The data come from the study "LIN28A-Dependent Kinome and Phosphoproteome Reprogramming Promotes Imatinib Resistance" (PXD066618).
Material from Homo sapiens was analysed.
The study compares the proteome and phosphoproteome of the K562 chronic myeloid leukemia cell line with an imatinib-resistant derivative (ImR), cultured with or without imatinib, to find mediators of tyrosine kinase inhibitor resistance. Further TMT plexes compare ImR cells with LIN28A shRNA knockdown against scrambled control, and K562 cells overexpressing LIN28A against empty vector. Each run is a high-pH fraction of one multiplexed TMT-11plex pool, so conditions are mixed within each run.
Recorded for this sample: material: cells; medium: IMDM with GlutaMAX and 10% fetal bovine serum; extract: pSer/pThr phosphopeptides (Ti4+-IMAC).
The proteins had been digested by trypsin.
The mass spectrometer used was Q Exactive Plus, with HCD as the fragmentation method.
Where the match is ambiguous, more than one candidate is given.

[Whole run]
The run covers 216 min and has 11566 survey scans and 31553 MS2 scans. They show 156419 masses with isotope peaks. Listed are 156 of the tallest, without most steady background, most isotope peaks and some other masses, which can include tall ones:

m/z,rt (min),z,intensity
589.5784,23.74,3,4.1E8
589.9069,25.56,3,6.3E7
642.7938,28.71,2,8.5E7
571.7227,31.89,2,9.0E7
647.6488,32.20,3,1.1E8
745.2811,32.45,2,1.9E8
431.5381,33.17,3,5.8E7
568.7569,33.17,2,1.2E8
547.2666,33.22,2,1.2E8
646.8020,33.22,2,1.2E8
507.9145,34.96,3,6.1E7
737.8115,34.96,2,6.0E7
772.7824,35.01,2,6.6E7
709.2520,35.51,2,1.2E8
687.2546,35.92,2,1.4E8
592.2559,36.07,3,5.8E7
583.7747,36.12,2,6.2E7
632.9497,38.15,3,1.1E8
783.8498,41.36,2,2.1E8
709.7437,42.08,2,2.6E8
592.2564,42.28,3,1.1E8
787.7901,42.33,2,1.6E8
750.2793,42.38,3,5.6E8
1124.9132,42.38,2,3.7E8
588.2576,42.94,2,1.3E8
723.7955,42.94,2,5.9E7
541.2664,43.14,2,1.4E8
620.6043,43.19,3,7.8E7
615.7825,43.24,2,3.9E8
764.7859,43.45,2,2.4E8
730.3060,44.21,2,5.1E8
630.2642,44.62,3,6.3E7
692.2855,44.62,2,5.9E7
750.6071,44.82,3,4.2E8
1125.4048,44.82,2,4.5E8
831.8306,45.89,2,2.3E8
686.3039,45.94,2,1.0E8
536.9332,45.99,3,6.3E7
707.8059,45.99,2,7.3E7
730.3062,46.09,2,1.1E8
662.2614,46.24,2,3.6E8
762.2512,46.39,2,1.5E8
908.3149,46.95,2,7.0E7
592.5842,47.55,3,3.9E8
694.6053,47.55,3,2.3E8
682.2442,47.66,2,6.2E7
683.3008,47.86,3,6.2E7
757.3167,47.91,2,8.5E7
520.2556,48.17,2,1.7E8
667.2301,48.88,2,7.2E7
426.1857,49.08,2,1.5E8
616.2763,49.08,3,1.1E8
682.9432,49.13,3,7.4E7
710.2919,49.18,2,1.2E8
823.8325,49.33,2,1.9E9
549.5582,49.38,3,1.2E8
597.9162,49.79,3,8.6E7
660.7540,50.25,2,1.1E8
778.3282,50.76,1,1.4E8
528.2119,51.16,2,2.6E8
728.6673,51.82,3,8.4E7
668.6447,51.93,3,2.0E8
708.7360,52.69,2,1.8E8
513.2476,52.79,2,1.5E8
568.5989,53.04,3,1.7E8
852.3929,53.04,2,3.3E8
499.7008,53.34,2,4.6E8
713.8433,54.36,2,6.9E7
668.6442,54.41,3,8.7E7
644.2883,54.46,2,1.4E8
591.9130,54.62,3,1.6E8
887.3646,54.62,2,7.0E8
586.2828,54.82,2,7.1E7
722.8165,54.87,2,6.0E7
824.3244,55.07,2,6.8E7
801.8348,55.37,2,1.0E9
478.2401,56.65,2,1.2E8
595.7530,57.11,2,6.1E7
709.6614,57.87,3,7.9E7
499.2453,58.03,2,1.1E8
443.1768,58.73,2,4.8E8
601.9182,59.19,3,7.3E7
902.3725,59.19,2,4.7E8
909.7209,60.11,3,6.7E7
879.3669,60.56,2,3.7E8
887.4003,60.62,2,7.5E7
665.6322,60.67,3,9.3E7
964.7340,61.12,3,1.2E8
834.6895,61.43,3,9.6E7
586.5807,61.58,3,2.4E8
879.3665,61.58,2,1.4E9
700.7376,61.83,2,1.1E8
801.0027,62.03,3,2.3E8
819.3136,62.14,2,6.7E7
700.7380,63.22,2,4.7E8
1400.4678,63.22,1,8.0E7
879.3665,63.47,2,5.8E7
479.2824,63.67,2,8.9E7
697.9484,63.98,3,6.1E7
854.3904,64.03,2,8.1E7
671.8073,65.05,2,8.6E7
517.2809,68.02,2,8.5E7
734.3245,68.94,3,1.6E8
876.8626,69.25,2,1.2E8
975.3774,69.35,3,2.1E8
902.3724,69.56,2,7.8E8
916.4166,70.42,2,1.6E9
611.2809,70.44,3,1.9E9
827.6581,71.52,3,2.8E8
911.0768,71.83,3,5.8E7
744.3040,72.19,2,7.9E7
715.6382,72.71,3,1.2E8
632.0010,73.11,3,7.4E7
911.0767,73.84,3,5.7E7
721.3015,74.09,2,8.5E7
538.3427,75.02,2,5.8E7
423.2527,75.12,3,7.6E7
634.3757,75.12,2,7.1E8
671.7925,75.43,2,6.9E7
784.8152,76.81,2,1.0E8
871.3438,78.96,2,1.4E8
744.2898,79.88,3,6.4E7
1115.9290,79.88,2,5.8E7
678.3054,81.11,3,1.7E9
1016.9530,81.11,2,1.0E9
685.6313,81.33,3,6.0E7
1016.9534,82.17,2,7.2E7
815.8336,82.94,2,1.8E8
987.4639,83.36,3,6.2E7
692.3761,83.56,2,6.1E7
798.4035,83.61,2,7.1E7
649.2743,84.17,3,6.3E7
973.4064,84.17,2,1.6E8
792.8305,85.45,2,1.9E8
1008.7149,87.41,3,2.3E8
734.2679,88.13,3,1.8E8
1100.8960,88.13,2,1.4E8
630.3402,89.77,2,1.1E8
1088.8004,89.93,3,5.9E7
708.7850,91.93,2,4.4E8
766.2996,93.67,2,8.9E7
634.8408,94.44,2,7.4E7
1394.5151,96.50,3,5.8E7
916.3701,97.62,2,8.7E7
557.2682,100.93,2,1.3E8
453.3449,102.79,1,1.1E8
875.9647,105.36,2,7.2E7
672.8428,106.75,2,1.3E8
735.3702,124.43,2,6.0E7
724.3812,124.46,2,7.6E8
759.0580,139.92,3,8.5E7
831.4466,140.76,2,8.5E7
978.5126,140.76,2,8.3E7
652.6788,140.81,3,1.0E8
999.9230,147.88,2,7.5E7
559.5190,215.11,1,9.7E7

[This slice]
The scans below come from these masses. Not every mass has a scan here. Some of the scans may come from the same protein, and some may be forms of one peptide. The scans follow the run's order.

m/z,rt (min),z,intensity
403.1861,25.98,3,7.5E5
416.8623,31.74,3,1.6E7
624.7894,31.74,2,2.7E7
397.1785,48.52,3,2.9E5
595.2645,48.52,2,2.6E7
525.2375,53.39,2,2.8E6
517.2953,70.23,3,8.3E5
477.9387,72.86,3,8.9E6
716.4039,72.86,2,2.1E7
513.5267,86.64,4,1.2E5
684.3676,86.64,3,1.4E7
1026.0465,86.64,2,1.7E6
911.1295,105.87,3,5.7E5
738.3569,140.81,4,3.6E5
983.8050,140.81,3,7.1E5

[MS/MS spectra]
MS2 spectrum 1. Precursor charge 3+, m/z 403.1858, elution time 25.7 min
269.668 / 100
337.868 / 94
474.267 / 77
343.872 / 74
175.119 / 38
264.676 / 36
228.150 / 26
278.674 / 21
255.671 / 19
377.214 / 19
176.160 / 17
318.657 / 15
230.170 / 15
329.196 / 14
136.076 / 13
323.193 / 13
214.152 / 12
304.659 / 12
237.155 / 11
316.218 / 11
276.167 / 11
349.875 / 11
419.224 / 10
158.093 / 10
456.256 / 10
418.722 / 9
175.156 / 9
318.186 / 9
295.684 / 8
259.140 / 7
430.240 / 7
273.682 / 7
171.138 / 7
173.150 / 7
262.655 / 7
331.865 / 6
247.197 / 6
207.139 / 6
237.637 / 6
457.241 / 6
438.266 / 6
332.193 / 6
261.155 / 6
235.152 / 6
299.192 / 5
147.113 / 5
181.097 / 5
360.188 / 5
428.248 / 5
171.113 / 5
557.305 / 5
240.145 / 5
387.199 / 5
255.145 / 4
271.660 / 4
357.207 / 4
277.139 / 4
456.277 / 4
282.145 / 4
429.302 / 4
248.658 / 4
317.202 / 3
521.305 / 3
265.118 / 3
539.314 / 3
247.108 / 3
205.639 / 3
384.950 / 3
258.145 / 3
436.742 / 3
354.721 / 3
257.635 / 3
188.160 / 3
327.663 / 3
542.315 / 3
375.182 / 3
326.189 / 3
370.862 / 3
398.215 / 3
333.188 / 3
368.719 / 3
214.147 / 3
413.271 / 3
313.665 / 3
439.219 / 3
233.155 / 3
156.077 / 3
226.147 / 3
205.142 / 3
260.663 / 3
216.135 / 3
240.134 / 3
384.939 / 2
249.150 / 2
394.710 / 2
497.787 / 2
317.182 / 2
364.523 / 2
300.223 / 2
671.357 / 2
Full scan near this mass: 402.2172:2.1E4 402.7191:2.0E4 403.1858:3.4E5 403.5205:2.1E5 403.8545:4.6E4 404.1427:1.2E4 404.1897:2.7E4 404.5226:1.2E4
Peptide candidates:
1. [TMT6plex]-S[Phospho]RT[Phospho]PTTR (confidence 0.99)
From: Serine/arginine repetitive matrix protein 2 (SRRM2, Q9UQ35)
Annotation: [(158.093, "y1-NH3"), (175.119, "y1"), (228.150, "b2-H3PO4^2"), (230.170, "cleaved tag"), (237.637, "y4^2"), (259.140, "y2-NH3"), (276.167, "y2"), (277.139, "b2^2"), (318.657, "b3-H3PO4^2"), (357.207, "y6-H3PO4^2"), (360.188, "y3-NH3"), (377.214, "y3"), (456.256, "y4-H2O"), (457.241, "y4-NH3"), (474.267, "y4"), (557.305, "y5-H3PO4")]

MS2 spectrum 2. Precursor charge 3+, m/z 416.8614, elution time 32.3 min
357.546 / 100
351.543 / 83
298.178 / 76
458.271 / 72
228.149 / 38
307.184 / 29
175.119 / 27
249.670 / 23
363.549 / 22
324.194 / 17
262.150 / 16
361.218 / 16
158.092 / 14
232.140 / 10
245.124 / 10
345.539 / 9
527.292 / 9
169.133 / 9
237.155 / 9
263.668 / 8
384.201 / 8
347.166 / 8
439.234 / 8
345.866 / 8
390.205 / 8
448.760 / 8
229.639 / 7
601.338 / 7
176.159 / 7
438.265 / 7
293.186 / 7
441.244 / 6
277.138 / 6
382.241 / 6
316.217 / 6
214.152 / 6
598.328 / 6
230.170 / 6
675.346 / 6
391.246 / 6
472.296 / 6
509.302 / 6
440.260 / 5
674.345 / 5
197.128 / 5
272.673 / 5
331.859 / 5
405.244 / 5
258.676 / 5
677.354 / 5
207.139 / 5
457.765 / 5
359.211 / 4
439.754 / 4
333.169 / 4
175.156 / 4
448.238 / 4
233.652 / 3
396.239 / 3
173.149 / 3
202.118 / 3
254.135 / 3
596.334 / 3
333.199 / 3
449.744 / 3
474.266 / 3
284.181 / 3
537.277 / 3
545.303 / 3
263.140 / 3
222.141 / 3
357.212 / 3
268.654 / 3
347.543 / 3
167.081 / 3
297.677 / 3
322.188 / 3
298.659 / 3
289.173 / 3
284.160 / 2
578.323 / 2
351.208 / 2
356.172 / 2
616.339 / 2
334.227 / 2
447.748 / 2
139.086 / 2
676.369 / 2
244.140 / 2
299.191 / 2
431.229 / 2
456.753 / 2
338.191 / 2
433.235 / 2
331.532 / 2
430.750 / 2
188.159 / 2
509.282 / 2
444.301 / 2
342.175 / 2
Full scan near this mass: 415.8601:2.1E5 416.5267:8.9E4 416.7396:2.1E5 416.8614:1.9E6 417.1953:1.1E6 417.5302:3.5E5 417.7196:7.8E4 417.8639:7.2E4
Peptide candidates:
1. [TMT6plex]-S[Phospho]RAS[Phospho]PVSR (confidence 0.99)
From: Serine/arginine repetitive matrix protein 2 (SRRM2, Q9UQ35)
Annotation: [(158.092, "y1-NH3"), (175.119, "y1"), (228.149, "b2-H3PO4^2"), (229.639, "y4^2"), (230.170, "cleaved tag"), (244.140, "y2-H2O"), (245.124, "y2-NH3"), (262.150, "y2"), (263.668, "b3-H3PO4^2"), (277.138, "b2^2"), (284.160, "int(PVS)"), (347.166, "b4-H3PO4^2"), (361.218, "y3"), (384.201, "precursor-H3PO4^3"), (440.260, "y4-H2O"), (441.244, "y4-NH3"), (458.271, "y4"), (527.292, "y5-H3PO4"), (598.328, "y6-H3PO4")]

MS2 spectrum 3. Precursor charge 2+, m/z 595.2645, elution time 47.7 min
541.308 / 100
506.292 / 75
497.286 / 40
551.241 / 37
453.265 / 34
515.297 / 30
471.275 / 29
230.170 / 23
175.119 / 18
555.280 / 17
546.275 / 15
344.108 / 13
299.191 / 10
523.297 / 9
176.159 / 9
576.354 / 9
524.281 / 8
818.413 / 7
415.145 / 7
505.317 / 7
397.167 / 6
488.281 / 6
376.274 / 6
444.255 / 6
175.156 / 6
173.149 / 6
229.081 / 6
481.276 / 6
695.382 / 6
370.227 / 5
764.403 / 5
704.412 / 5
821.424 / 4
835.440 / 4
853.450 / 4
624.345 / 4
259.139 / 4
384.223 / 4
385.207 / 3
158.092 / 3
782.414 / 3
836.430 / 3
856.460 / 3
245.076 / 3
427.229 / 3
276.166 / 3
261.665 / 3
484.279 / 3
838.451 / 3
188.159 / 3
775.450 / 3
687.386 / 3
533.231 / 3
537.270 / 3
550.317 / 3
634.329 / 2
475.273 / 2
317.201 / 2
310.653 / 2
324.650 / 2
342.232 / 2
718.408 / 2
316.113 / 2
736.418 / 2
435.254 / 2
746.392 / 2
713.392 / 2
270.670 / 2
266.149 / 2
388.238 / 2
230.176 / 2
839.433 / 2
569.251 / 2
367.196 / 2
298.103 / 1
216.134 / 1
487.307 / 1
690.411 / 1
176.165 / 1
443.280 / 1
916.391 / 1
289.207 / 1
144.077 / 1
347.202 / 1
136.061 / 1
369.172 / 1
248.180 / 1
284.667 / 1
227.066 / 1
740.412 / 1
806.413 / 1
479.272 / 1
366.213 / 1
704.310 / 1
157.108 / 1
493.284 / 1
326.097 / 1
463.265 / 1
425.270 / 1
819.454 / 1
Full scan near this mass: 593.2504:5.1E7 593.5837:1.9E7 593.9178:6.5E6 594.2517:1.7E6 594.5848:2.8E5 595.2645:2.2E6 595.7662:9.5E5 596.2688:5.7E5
Peptide candidates:
1. [TMT6plex]-S[Phospho]AT[Phospho]PPATR (confidence 0.99)
From: Serine/arginine repetitive matrix protein 2 (SRRM2, Q9UQ35)
Annotation: [(157.108, "y1-H2O"), (158.092, "y1-NH3"), (175.119, "y1"), (230.170, "cleaved tag"), (259.139, "y2-NH3"), (266.149, "int(PPA)"), (276.166, "y2"), (347.202, "y3"), (367.196, "int(PPAT)"), (369.172, "a1"), (370.227, "b2-H3PO4"), (397.167, "b1"), (427.229, "y4-NH3"), (444.255, "y4"), (523.297, "y5-H2O"), (524.281, "y5-NH3"), (541.308, "y5"), (546.275, "precursor-H3PO4^2"), (551.241, "b3-H3PO4"), (624.345, "y6-H3PO4"), (695.382, "y7-H3PO4"), (704.310, "y6-H2O")]

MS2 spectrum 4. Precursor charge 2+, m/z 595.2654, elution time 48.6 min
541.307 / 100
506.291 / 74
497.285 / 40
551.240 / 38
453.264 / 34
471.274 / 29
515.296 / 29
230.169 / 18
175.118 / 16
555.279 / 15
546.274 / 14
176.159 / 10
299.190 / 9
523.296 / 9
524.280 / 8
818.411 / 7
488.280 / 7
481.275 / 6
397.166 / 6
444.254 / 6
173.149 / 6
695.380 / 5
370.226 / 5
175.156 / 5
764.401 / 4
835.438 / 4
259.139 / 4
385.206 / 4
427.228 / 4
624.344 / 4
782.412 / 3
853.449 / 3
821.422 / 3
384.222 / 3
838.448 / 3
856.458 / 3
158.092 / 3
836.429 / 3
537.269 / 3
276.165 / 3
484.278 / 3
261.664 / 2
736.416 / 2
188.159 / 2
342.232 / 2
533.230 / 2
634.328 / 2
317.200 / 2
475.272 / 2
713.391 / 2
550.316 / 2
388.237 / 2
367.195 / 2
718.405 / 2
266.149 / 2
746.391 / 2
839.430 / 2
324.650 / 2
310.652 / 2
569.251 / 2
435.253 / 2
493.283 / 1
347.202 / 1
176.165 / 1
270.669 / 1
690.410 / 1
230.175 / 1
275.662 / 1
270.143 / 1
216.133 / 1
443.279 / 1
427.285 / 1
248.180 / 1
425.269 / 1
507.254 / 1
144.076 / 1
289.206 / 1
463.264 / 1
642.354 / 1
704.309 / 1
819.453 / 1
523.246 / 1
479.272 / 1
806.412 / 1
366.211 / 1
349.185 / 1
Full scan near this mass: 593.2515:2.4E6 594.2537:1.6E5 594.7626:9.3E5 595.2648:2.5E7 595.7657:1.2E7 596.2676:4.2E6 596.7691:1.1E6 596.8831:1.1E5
Same precursor as scan 3. Recurring here: scan 3's b1, y1, y2, y3, y4 and y5.
Peptide candidates:
1. [TMT6plex]-S[Phospho]AT[Phospho]PPATR (confidence 0.99)
From: Serine/arginine repetitive matrix protein 2 (SRRM2, Q9UQ35)
Annotation: [(158.092, "y1-NH3"), (175.118, "y1"), (230.169, "cleaved tag"), (259.139, "y2-NH3"), (266.149, "int(PPA)"), (270.143, "int(PAT)"), (276.165, "y2"), (347.202, "y3"), (367.195, "int(PPAT)"), (370.226, "b2-H3PO4"), (397.166, "b1"), (427.228, "y4-NH3"), (444.254, "y4"), (523.296, "y5-H2O"), (524.280, "y5-NH3"), (541.307, "y5"), (546.274, "precursor-H3PO4^2"), (551.240, "b3-H3PO4"), (624.344, "y6-H3PO4"), (695.380, "y7-H3PO4"), (704.309, "y6-H2O")]

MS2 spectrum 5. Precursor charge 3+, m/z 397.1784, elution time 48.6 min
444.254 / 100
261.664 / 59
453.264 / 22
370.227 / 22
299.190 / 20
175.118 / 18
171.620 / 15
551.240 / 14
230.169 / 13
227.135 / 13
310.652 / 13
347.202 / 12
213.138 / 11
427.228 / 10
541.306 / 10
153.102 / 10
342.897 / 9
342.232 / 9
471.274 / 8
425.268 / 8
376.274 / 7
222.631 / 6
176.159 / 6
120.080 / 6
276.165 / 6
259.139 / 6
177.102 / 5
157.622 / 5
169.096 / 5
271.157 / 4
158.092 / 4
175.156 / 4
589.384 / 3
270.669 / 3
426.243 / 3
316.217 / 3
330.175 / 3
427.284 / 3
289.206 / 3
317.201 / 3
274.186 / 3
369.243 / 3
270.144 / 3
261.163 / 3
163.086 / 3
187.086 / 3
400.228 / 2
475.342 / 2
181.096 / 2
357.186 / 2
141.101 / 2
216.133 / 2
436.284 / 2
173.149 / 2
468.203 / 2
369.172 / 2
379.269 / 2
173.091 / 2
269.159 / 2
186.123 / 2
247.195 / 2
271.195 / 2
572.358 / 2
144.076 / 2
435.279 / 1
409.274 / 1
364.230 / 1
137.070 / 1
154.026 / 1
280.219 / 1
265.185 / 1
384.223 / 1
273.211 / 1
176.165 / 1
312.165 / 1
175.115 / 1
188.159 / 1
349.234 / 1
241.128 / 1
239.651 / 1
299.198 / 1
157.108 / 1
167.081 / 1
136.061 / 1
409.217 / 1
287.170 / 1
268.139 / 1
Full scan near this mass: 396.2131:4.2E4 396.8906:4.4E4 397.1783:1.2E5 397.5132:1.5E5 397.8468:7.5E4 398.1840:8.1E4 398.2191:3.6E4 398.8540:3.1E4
Same neutral mass as scan 3, at another charge. Recurring here: that scan's y1, y2, y3, y4 and y5.
Peptide candidates:
1. [TMT6plex]-S[Phospho]AT[Phospho]PPATR (confidence 0.99)
From: Serine/arginine repetitive matrix protein 2 (SRRM2, Q9UQ35)
Annotation: [(157.108, "y1-H2O"), (158.092, "y1-NH3"), (175.118, "y1"), (222.631, "y4^2"), (230.169, "cleaved tag"), (259.139, "y2-NH3"), (270.144, "int(PAT)"), (271.157, "y5^2"), (276.165, "y2"), (330.175, "y3-NH3"), (347.202, "y3"), (369.172, "a1"), (370.227, "b2-H3PO4"), (426.243, "y4-H2O"), (427.228, "y4-NH3"), (444.254, "y4"), (468.203, "b2"), (541.306, "y5"), (551.240, "b3-H3PO4")]

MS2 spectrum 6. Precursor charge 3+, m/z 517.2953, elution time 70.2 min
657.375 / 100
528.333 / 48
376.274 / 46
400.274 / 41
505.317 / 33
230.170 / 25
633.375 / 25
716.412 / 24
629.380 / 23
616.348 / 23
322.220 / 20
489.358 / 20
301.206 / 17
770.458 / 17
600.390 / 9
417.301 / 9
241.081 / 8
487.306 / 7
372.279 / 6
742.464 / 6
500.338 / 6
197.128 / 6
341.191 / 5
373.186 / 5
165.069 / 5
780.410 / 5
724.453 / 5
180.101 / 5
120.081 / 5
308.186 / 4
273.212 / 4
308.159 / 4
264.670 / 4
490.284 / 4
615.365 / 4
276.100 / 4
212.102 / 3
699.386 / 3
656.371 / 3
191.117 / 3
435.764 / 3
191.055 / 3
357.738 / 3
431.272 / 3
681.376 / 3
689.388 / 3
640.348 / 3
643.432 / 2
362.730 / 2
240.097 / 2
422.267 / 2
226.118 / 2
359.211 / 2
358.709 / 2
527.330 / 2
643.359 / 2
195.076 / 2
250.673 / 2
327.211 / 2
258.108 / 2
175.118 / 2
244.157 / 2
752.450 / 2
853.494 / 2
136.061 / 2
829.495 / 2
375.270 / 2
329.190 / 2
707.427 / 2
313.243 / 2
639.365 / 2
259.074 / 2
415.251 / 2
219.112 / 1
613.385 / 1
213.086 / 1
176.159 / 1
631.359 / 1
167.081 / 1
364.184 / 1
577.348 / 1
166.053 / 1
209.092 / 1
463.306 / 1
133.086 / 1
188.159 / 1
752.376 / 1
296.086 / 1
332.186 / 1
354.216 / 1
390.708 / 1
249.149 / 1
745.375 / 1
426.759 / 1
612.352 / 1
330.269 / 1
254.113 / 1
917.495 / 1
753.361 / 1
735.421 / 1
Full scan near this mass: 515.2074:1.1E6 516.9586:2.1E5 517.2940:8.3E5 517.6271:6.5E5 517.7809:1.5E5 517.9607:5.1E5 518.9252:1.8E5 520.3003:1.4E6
Peptide candidates:
1. [TMT6plex]-AVQEIM[Oxidation]QEK[TMT6plex] (confidence 0.99)
From: Trifunctional purine biosynthetic protein adenosine-3 (GART, P22102)
Annotation: [(230.170, "cleaved tag"), (240.097, "int(QE-H2O)"), (244.157, "y2-H2O^2"), (258.108, "int(QE)"), (273.212, "a1"), (276.100, "int(M[Oxidation]Q)"), (301.206, "b1"), (308.186, "y3-H2O^2"), (358.709, "y4-CH4SO^2"), (372.279, "a2"), (376.274, "y1"), (390.708, "y4^2"), (400.274, "b2"), (487.306, "y2-H2O"), (500.338, "a3"), (505.317, "y2"), (528.333, "b3"), (615.365, "y3-H2O"), (616.348, "y3-NH3"), (629.380, "a4"), (633.375, "y3"), (639.365, "b4-H2O"), (640.348, "b4-NH3"), (657.375, "b4"), (716.412, "y4-CH4SO"), (742.464, "a5"), (752.450, "b5-H2O"), (770.458, "b5"), (780.410, "y4"), (829.495, "y5-CH4SO"), (853.494, "b6-CH4SO"), (917.495, "b6")]

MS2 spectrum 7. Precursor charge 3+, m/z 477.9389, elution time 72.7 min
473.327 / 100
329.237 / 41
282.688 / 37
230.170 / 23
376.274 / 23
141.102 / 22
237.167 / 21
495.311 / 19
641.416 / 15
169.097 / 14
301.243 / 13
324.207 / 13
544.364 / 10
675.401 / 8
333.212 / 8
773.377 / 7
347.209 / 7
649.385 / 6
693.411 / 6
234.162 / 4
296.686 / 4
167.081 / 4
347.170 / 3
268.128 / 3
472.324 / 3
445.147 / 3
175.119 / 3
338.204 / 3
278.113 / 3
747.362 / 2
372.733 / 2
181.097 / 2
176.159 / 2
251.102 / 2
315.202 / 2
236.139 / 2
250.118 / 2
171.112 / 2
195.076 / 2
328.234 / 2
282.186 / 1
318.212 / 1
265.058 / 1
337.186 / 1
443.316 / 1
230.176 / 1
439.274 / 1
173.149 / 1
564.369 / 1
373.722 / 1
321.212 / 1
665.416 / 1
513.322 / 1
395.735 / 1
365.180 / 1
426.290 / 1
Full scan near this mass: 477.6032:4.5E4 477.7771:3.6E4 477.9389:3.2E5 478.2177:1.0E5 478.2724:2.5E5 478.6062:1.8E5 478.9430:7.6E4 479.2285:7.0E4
Peptide candidates:
1. [TMT6plex]-VPS[Phospho]PTPAPK[TMT6plex] (confidence 0.85)
2. [TMT6plex]-VPSPT[Phospho]PAPK[TMT6plex] (confidence 0.15)
The peaks do not settle the modification site.
From: Serine/arginine repetitive matrix protein 2 (SRRM2, Q9UQ35)
Annotation for the first candidate: [(141.102, "int(PA-CO)"), (169.097, "int(PA)"), (230.170, "cleaved tag"), (237.167, "y2^2"), (265.058, "int(PS[Phospho])"), (301.243, "a1"), (321.212, "y4^2"), (329.237, "b1"), (376.274, "y1"), (426.290, "b2"), (473.327, "y2"), (495.311, "b3-H3PO4"), (544.364, "y3"), (641.416, "y4"), (693.411, "b5-H3PO4"), (773.377, "b5-H2O")]

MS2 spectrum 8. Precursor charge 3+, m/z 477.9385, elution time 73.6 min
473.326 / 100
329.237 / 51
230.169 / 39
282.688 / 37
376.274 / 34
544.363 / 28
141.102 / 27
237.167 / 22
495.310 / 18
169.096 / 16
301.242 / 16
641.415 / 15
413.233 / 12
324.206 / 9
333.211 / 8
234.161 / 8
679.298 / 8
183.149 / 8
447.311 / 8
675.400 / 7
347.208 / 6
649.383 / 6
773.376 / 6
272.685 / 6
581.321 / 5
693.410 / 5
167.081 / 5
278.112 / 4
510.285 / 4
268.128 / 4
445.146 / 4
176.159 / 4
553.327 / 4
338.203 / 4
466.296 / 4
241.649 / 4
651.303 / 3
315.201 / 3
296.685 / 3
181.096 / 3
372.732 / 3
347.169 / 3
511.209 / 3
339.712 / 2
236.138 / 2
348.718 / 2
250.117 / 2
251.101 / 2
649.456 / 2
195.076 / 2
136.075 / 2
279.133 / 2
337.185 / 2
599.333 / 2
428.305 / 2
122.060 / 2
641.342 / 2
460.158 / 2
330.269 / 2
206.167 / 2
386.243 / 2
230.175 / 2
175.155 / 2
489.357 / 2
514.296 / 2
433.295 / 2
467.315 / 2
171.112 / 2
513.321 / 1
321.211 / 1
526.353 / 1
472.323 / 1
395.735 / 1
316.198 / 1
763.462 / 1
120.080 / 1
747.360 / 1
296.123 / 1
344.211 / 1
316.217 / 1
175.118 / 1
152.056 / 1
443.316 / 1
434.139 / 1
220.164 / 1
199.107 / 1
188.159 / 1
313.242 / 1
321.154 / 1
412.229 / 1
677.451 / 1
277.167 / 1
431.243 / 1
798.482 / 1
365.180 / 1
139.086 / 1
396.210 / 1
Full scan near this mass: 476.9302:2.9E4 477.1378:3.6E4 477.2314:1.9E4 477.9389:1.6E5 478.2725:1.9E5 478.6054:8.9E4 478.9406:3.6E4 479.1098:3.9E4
Same precursor as scan 7. Shared peaks include scan 7's b1, y1, y2, y2^2, y3, y4 and y4^2.
Peptide candidates:
1. [TMT6plex]-VPS[Phospho]PTPAPK[TMT6plex] (confidence 0.90)
2. [TMT6plex]-VPSPT[Phospho]PAPK[TMT6plex] (confidence 0.10)
The peaks do not settle the modification site.
From: Serine/arginine repetitive matrix protein 2 (SRRM2, Q9UQ35)
Annotation for the first candidate: [(141.102, "int(PA-CO)"), (169.096, "int(PA)"), (171.112, "int(PT-CO)"), (181.096, "int(PT-H2O)"), (199.107, "int(PT)"), (230.169, "cleaved tag"), (237.167, "y2^2"), (272.685, "y3^2"), (301.242, "a1"), (321.211, "y4^2"), (329.237, "b1"), (376.274, "y1"), (473.326, "y2"), (495.310, "b3-H3PO4"), (526.353, "y3-H2O"), (544.363, "y3"), (641.415, "y4"), (693.410, "b5-H3PO4"), (773.376, "b5-H2O")]

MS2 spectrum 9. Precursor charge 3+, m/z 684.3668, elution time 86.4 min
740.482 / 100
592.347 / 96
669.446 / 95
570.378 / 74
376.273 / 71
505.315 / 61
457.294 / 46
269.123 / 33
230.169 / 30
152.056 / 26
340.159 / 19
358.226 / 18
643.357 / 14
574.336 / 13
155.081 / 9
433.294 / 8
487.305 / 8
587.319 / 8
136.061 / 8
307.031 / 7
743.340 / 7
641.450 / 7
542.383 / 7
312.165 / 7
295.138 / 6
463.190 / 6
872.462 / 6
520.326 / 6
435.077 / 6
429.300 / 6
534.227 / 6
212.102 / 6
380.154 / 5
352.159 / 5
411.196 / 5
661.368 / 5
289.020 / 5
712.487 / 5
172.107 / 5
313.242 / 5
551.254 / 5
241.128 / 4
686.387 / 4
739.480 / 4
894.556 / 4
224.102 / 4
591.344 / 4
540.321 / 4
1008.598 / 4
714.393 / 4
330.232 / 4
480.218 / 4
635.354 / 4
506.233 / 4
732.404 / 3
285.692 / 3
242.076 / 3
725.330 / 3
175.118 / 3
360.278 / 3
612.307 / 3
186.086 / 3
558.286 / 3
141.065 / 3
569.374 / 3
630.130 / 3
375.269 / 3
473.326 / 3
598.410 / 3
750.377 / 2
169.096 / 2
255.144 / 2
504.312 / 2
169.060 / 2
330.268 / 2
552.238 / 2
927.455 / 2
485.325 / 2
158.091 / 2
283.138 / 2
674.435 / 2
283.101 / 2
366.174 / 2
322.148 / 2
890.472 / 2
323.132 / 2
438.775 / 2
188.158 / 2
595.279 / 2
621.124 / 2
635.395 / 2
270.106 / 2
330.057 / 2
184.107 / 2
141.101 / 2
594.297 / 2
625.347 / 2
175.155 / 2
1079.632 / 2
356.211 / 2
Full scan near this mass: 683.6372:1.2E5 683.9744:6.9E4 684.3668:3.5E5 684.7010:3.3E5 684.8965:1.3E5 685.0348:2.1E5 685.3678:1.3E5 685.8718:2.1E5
Peptide candidates:
1. [TMT6plex]-QVLVAPGNAGTAC[Trioxidation]SEK[TMT6plex] (confidence 0.90)
From: Trifunctional purine biosynthetic protein adenosine-3 (GART, P22102)
Annotation: [(141.101, "int(AP-CO)"), (155.081, "int(PG)"), (158.091, "int(NA-CO)"), (169.096, "int(AP)"), (186.086, "int(NA)"), (230.169, "cleaved tag"), (269.123, "int(PGN)"), (330.232, "a1"), (340.159, "int(APGN)"), (358.226, "b1"), (376.273, "y1"), (429.300, "a2"), (457.294, "b2"), (487.305, "y2-H2O"), (505.315, "y2"), (542.383, "a3"), (570.378, "b3"), (574.336, "y3-H2O"), (592.347, "y3"), (641.450, "a4"), (669.446, "b4"), (712.487, "a5"), (725.330, "y4-H2O"), (740.482, "b5"), (743.340, "y4"), (894.556, "b7"), (1008.598, "b8"), (1079.632, "b9")]

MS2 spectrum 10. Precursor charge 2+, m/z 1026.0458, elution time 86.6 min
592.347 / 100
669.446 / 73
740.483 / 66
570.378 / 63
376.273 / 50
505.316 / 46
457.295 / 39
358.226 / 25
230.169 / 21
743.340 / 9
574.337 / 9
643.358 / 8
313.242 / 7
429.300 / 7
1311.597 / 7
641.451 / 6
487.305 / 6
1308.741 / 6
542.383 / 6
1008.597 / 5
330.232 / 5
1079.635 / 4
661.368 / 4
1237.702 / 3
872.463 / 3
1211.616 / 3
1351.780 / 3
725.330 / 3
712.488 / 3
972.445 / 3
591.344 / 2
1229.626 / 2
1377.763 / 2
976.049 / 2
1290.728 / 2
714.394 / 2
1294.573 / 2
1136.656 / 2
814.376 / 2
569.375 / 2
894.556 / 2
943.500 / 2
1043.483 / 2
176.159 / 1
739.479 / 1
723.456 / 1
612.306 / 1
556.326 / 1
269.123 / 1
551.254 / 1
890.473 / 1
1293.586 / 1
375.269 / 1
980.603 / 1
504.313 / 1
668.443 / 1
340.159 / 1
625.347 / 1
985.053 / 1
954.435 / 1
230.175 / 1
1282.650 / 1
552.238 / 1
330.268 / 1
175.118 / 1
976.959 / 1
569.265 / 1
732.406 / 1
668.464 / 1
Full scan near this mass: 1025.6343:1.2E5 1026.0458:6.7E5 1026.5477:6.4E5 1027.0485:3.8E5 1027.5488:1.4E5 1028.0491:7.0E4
Same neutral mass as scan 9, in a different charge state and at about the same time. The peaks in common include that scan's b5, b7, b8, b9, y1, y2, y3 and y4.
Peptide candidates:
1. [TMT6plex]-QVLVAPGNAGTAC[Trioxidation]SEK[TMT6plex] (confidence 0.90)
From: Trifunctional purine biosynthetic protein adenosine-3 (GART, P22102)
Annotation: [(230.169, "cleaved tag"), (269.123, "int(PGN)"), (330.232, "a1"), (340.159, "int(APGN)"), (358.226, "b1"), (376.273, "y1"), (429.300, "a2"), (457.295, "b2"), (487.305, "y2-H2O"), (505.316, "y2"), (542.383, "a3"), (570.378, "b3"), (574.337, "y3-H2O"), (592.347, "y3"), (641.451, "a4"), (669.446, "b4"), (712.488, "a5"), (723.456, "b5-NH3"), (725.330, "y4-H2O"), (740.483, "b5"), (743.340, "y4"), (814.376, "y5"), (894.556, "b7"), (954.435, "y7-H2O"), (972.445, "y7"), (980.603, "a8"), (1008.597, "b8"), (1043.483, "y8"), (1079.635, "b9"), (1136.656, "b10"), (1237.702, "b11"), (1290.728, "b12-H2O"), (1293.586, "y11-H2O"), (1294.573, "y11-NH3"), (1308.741, "b12"), (1311.597, "y11")]

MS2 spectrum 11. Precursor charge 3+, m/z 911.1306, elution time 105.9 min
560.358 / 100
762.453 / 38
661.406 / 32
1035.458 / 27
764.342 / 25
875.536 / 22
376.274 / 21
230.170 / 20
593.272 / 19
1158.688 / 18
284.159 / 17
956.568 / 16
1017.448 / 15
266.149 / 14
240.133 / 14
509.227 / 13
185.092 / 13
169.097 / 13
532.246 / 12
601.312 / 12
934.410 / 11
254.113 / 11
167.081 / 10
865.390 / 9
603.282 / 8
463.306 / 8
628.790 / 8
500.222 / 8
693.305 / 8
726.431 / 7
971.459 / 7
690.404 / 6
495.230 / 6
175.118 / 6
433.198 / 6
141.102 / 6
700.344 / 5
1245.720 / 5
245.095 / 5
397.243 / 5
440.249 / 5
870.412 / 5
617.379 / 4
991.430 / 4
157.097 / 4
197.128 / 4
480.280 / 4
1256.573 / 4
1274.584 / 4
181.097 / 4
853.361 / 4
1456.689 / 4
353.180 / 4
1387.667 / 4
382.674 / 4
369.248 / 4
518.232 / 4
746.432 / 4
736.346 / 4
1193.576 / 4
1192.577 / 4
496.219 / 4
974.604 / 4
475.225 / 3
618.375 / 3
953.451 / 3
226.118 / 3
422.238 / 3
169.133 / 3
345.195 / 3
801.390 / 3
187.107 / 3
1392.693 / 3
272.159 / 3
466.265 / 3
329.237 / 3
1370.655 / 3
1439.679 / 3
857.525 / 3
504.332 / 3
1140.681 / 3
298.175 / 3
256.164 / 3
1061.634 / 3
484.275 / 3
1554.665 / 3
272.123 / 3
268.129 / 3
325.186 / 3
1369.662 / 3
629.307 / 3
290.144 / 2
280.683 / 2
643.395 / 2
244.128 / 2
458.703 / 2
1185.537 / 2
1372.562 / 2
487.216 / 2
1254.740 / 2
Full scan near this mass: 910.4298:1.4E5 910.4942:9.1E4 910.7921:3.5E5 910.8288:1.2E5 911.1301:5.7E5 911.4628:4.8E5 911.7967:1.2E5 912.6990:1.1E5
Peptide candidates: no confident match

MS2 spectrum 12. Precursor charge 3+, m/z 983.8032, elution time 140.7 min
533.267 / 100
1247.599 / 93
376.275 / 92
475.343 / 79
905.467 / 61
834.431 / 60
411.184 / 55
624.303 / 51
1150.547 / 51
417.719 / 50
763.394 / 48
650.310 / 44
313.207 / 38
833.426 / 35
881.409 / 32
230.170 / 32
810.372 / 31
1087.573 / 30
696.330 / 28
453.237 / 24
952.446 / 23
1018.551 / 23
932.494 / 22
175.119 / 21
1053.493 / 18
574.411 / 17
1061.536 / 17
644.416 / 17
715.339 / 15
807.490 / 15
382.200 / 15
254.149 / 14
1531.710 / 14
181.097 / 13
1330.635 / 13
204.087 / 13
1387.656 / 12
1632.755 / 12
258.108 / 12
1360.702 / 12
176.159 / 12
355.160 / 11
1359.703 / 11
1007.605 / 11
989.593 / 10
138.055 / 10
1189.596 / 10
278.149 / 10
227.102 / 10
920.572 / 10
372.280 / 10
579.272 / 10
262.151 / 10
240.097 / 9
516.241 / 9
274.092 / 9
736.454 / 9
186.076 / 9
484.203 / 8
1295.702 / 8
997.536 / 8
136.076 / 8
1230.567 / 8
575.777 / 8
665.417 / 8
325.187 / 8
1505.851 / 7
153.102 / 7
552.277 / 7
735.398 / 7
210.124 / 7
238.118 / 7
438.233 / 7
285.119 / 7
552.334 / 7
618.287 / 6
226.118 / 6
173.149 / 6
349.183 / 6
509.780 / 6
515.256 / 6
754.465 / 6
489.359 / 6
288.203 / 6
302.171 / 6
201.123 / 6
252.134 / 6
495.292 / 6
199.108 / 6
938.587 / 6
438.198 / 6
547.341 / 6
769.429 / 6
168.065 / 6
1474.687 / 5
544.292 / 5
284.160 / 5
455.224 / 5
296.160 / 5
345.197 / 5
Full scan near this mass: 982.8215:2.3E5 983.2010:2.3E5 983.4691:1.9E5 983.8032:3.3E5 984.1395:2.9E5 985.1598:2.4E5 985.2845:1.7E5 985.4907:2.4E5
Peptide candidates:
1. [TMT6plex]-T[Phospho]PAALAALSLTGSGT[Phospho]PPTAANYPSSSR as its M+1 isotope (confidence 0.80)
2. [TMT6plex]-T[Phospho]PAALAALSLTGS[Phospho]GTPPTAANYPSSSR as its M+1 isotope (confidence 0.15)
The peaks do not settle the modification site.
From: Serine/arginine repetitive matrix protein 2 (SRRM2, Q9UQ35)
Annotation for the first candidate: [(136.076, "immonium Y"), (175.119, "y1"), (181.097, "int(PT-H2O)"), (199.108, "int(PT)"), (201.123, "int(LS)"), (230.170, "cleaved tag"), (262.151, "y2"), (278.149, "int(PPT-H2O)"), (284.160, "int(SLT-H2O)"), (296.160, "int(PPT)"), (302.171, "int(SLT)"), (349.183, "y3"), (411.184, "b1"), (438.233, "int(PPTAA)"), (455.224, "int(PTAAN)"), (495.292, "int(PAALAA)"), (515.256, "y5-H2O"), (516.241, "y5-NH3"), (533.267, "y5"), (552.277, "int(PPTAAN)"), (552.334, "b4-H3PO4"), (575.777, "y11^2"), (579.272, "b3"), (618.287, "int(PTAANY)"), (624.303, "y12^2"), (650.310, "b4"), (665.417, "b5-H3PO4"), (696.330, "y6"), (735.398, "a5"), (736.454, "b6-H3PO4"), (763.394, "b5"), (807.490, "b7-H3PO4"), (810.372, "y7"), (834.431, "b6"), (881.409, "y8"), (905.467, "b7"), (920.572, "b8-H3PO4"), (952.446, "y9"), (1007.605, "b9-H3PO4"), (1018.551, "b8"), (1053.493, "y10"), (1087.573, "b9-H2O"), (1150.547, "y11"), (1230.567, "y12-NH3"), (1247.599, "y12"), (1330.635, "y13-H3PO4"), (1387.656, "y14-H3PO4"), (1474.687, "y15-H3PO4"), (1531.710, "y16-H3PO4"), (1632.755, "y17-H3PO4")]

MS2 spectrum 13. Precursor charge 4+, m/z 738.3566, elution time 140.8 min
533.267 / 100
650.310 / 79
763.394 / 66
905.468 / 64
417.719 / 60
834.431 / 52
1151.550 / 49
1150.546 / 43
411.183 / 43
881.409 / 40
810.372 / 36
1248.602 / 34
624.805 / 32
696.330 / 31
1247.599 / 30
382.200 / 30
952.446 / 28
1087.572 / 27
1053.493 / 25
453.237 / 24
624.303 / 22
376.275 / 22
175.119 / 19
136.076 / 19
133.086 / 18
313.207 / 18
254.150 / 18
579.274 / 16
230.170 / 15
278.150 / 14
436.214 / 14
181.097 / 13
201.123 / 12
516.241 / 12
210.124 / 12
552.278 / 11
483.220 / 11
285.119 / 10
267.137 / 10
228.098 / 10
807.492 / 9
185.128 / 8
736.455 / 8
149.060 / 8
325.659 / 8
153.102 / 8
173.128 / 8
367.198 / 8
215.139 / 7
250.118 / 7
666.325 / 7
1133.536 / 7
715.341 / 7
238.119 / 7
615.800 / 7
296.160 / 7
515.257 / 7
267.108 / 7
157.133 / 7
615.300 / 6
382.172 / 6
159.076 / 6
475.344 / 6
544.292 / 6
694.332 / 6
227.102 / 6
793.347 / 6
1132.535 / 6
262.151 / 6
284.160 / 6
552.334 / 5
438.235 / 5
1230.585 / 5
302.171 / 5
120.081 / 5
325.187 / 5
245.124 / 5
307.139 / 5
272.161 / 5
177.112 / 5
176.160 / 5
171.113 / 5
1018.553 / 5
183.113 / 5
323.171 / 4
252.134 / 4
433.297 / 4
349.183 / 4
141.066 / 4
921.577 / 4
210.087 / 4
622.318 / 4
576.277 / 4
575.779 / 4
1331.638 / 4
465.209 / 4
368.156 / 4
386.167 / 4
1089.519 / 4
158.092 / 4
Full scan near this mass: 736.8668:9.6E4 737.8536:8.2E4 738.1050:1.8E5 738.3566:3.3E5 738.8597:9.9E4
Peptide candidates:
1. [TMT6plex]-T[Phospho]PAALAALS[Phospho]LTGSGTPPTAANYPSSSR as its M+2 isotope (confidence 0.90)
2. [TMT6plex]-T[Phospho]PAALAALSLTGSGT[Phospho]PPTAANYPSSSR as its M+2 isotope (confidence 0.05)
The peaks do not settle the modification site.
From: Serine/arginine repetitive matrix protein 2 (SRRM2, Q9UQ35)
Annotation for the first candidate: [(136.076, "immonium Y"), (141.066, "int(TG-H2O)"), (157.133, "int(AL-CO)"), (158.092, "y1-NH3"), (159.076, "int(TG)"), (175.119, "y1"), (185.128, "int(AL)"), (215.139, "int(LT)"), (230.170, "cleaved tag"), (245.124, "y2-NH3"), (254.150, "int(LTG-H2O)"), (262.151, "y2"), (267.137, "y5^2"), (272.161, "int(LTG)"), (278.150, "int(TPP-H2O)"), (296.160, "int(TPP)"), (349.183, "y3"), (367.198, "int(PPTA)"), (411.183, "b1"), (436.214, "y4"), (438.235, "int(PPTAA)"), (465.209, "int(ALS[Phospho]L)"), (515.257, "y5-H2O"), (516.241, "y5-NH3"), (533.267, "y5"), (552.278, "int(PPTAAN)"), (552.334, "b4-H3PO4"), (575.779, "y11^2"), (576.277, "y11^2 M+1"), (579.274, "b3"), (615.300, "y12-H2O^2"), (615.800, "y12-H2O^2 M+1"), (622.318, "a4"), (624.303, "y12^2"), (624.805, "y12^2 M+1"), (650.310, "b4"), (694.332, "y14-H2O^2"), (696.330, "y6"), (736.455, "b6-H3PO4"), (763.394, "b5"), (793.347, "y7-NH3"), (807.492, "b7-H3PO4"), (810.372, "y7"), (834.431, "b6"), (881.409, "y8"), (905.468, "b7"), (952.446, "y9"), (1018.553, "b8"), (1053.493, "y10"), (1087.572, "b9-H3PO4"), (1132.535, "y11-H2O"), (1133.536, "y11-H2O M+1"), (1150.546, "y11"), (1151.550, "y11 M+1"), (1247.599, "y12"), (1248.602, "y12 M+1")]

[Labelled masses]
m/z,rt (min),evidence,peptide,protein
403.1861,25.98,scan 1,[TMT6plex]-S[Phospho]RT[Phospho]PTTR,SRRM2
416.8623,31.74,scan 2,[TMT6plex]-S[Phospho]RAS[Phospho]PVSR,SRRM2
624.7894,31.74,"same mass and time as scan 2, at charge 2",[TMT6plex]-S[Phospho]RAS[Phospho]PVSR,SRRM2
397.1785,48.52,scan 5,[TMT6plex]-S[Phospho]AT[Phospho]PPATR,SRRM2
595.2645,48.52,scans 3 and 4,[TMT6plex]-S[Phospho]AT[Phospho]PPATR,SRRM2
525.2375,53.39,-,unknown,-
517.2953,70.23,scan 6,[TMT6plex]-AVQEIM[Oxidation]QEK[TMT6plex],GART
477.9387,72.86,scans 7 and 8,[TMT6plex]-VPS[Phospho]PTPAPK[TMT6plex] (site uncertain),SRRM2
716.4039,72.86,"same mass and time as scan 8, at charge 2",[TMT6plex]-VPS[Phospho]PTPAPK[TMT6plex] (site uncertain),SRRM2
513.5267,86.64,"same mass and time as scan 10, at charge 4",[TMT6plex]-QVLVAPGNAGTAC[Trioxidation]SEK[TMT6plex],GART
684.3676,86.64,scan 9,[TMT6plex]-QVLVAPGNAGTAC[Trioxidation]SEK[TMT6plex],GART
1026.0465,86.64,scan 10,[TMT6plex]-QVLVAPGNAGTAC[Trioxidation]SEK[TMT6plex],GART
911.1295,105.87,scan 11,unknown,-
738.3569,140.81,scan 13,[TMT6plex]-T[Phospho]PAALAALS[Phospho]LTGSGTPPTAANYPSSSR as its M+2 isotope (site uncertain),SRRM2
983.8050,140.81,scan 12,[TMT6plex]-T[Phospho]PAALAALSLTGSGT[Phospho]PPTAANYPSSSR as its M+1 isotope (site uncertain),SRRM2

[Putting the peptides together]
- Scans 1, 2, 3, 4, 5, 7, 8, 12 and 13: 5 peptides of Serine/arginine repetitive matrix protein 2 (SRRM2, Q9UQ35). These scans cover residues 1913-1920, 1937-1943, 2090-2097, 2302-2328 and 2579-2587 of its 2752 residues.
- Scans 6, 9 and 10: 2 peptides of Trifunctional purine biosynthetic protein adenosine-3 (GART, P22102). These scans cover residues 29-44 and 170-178 of its 1010 residues.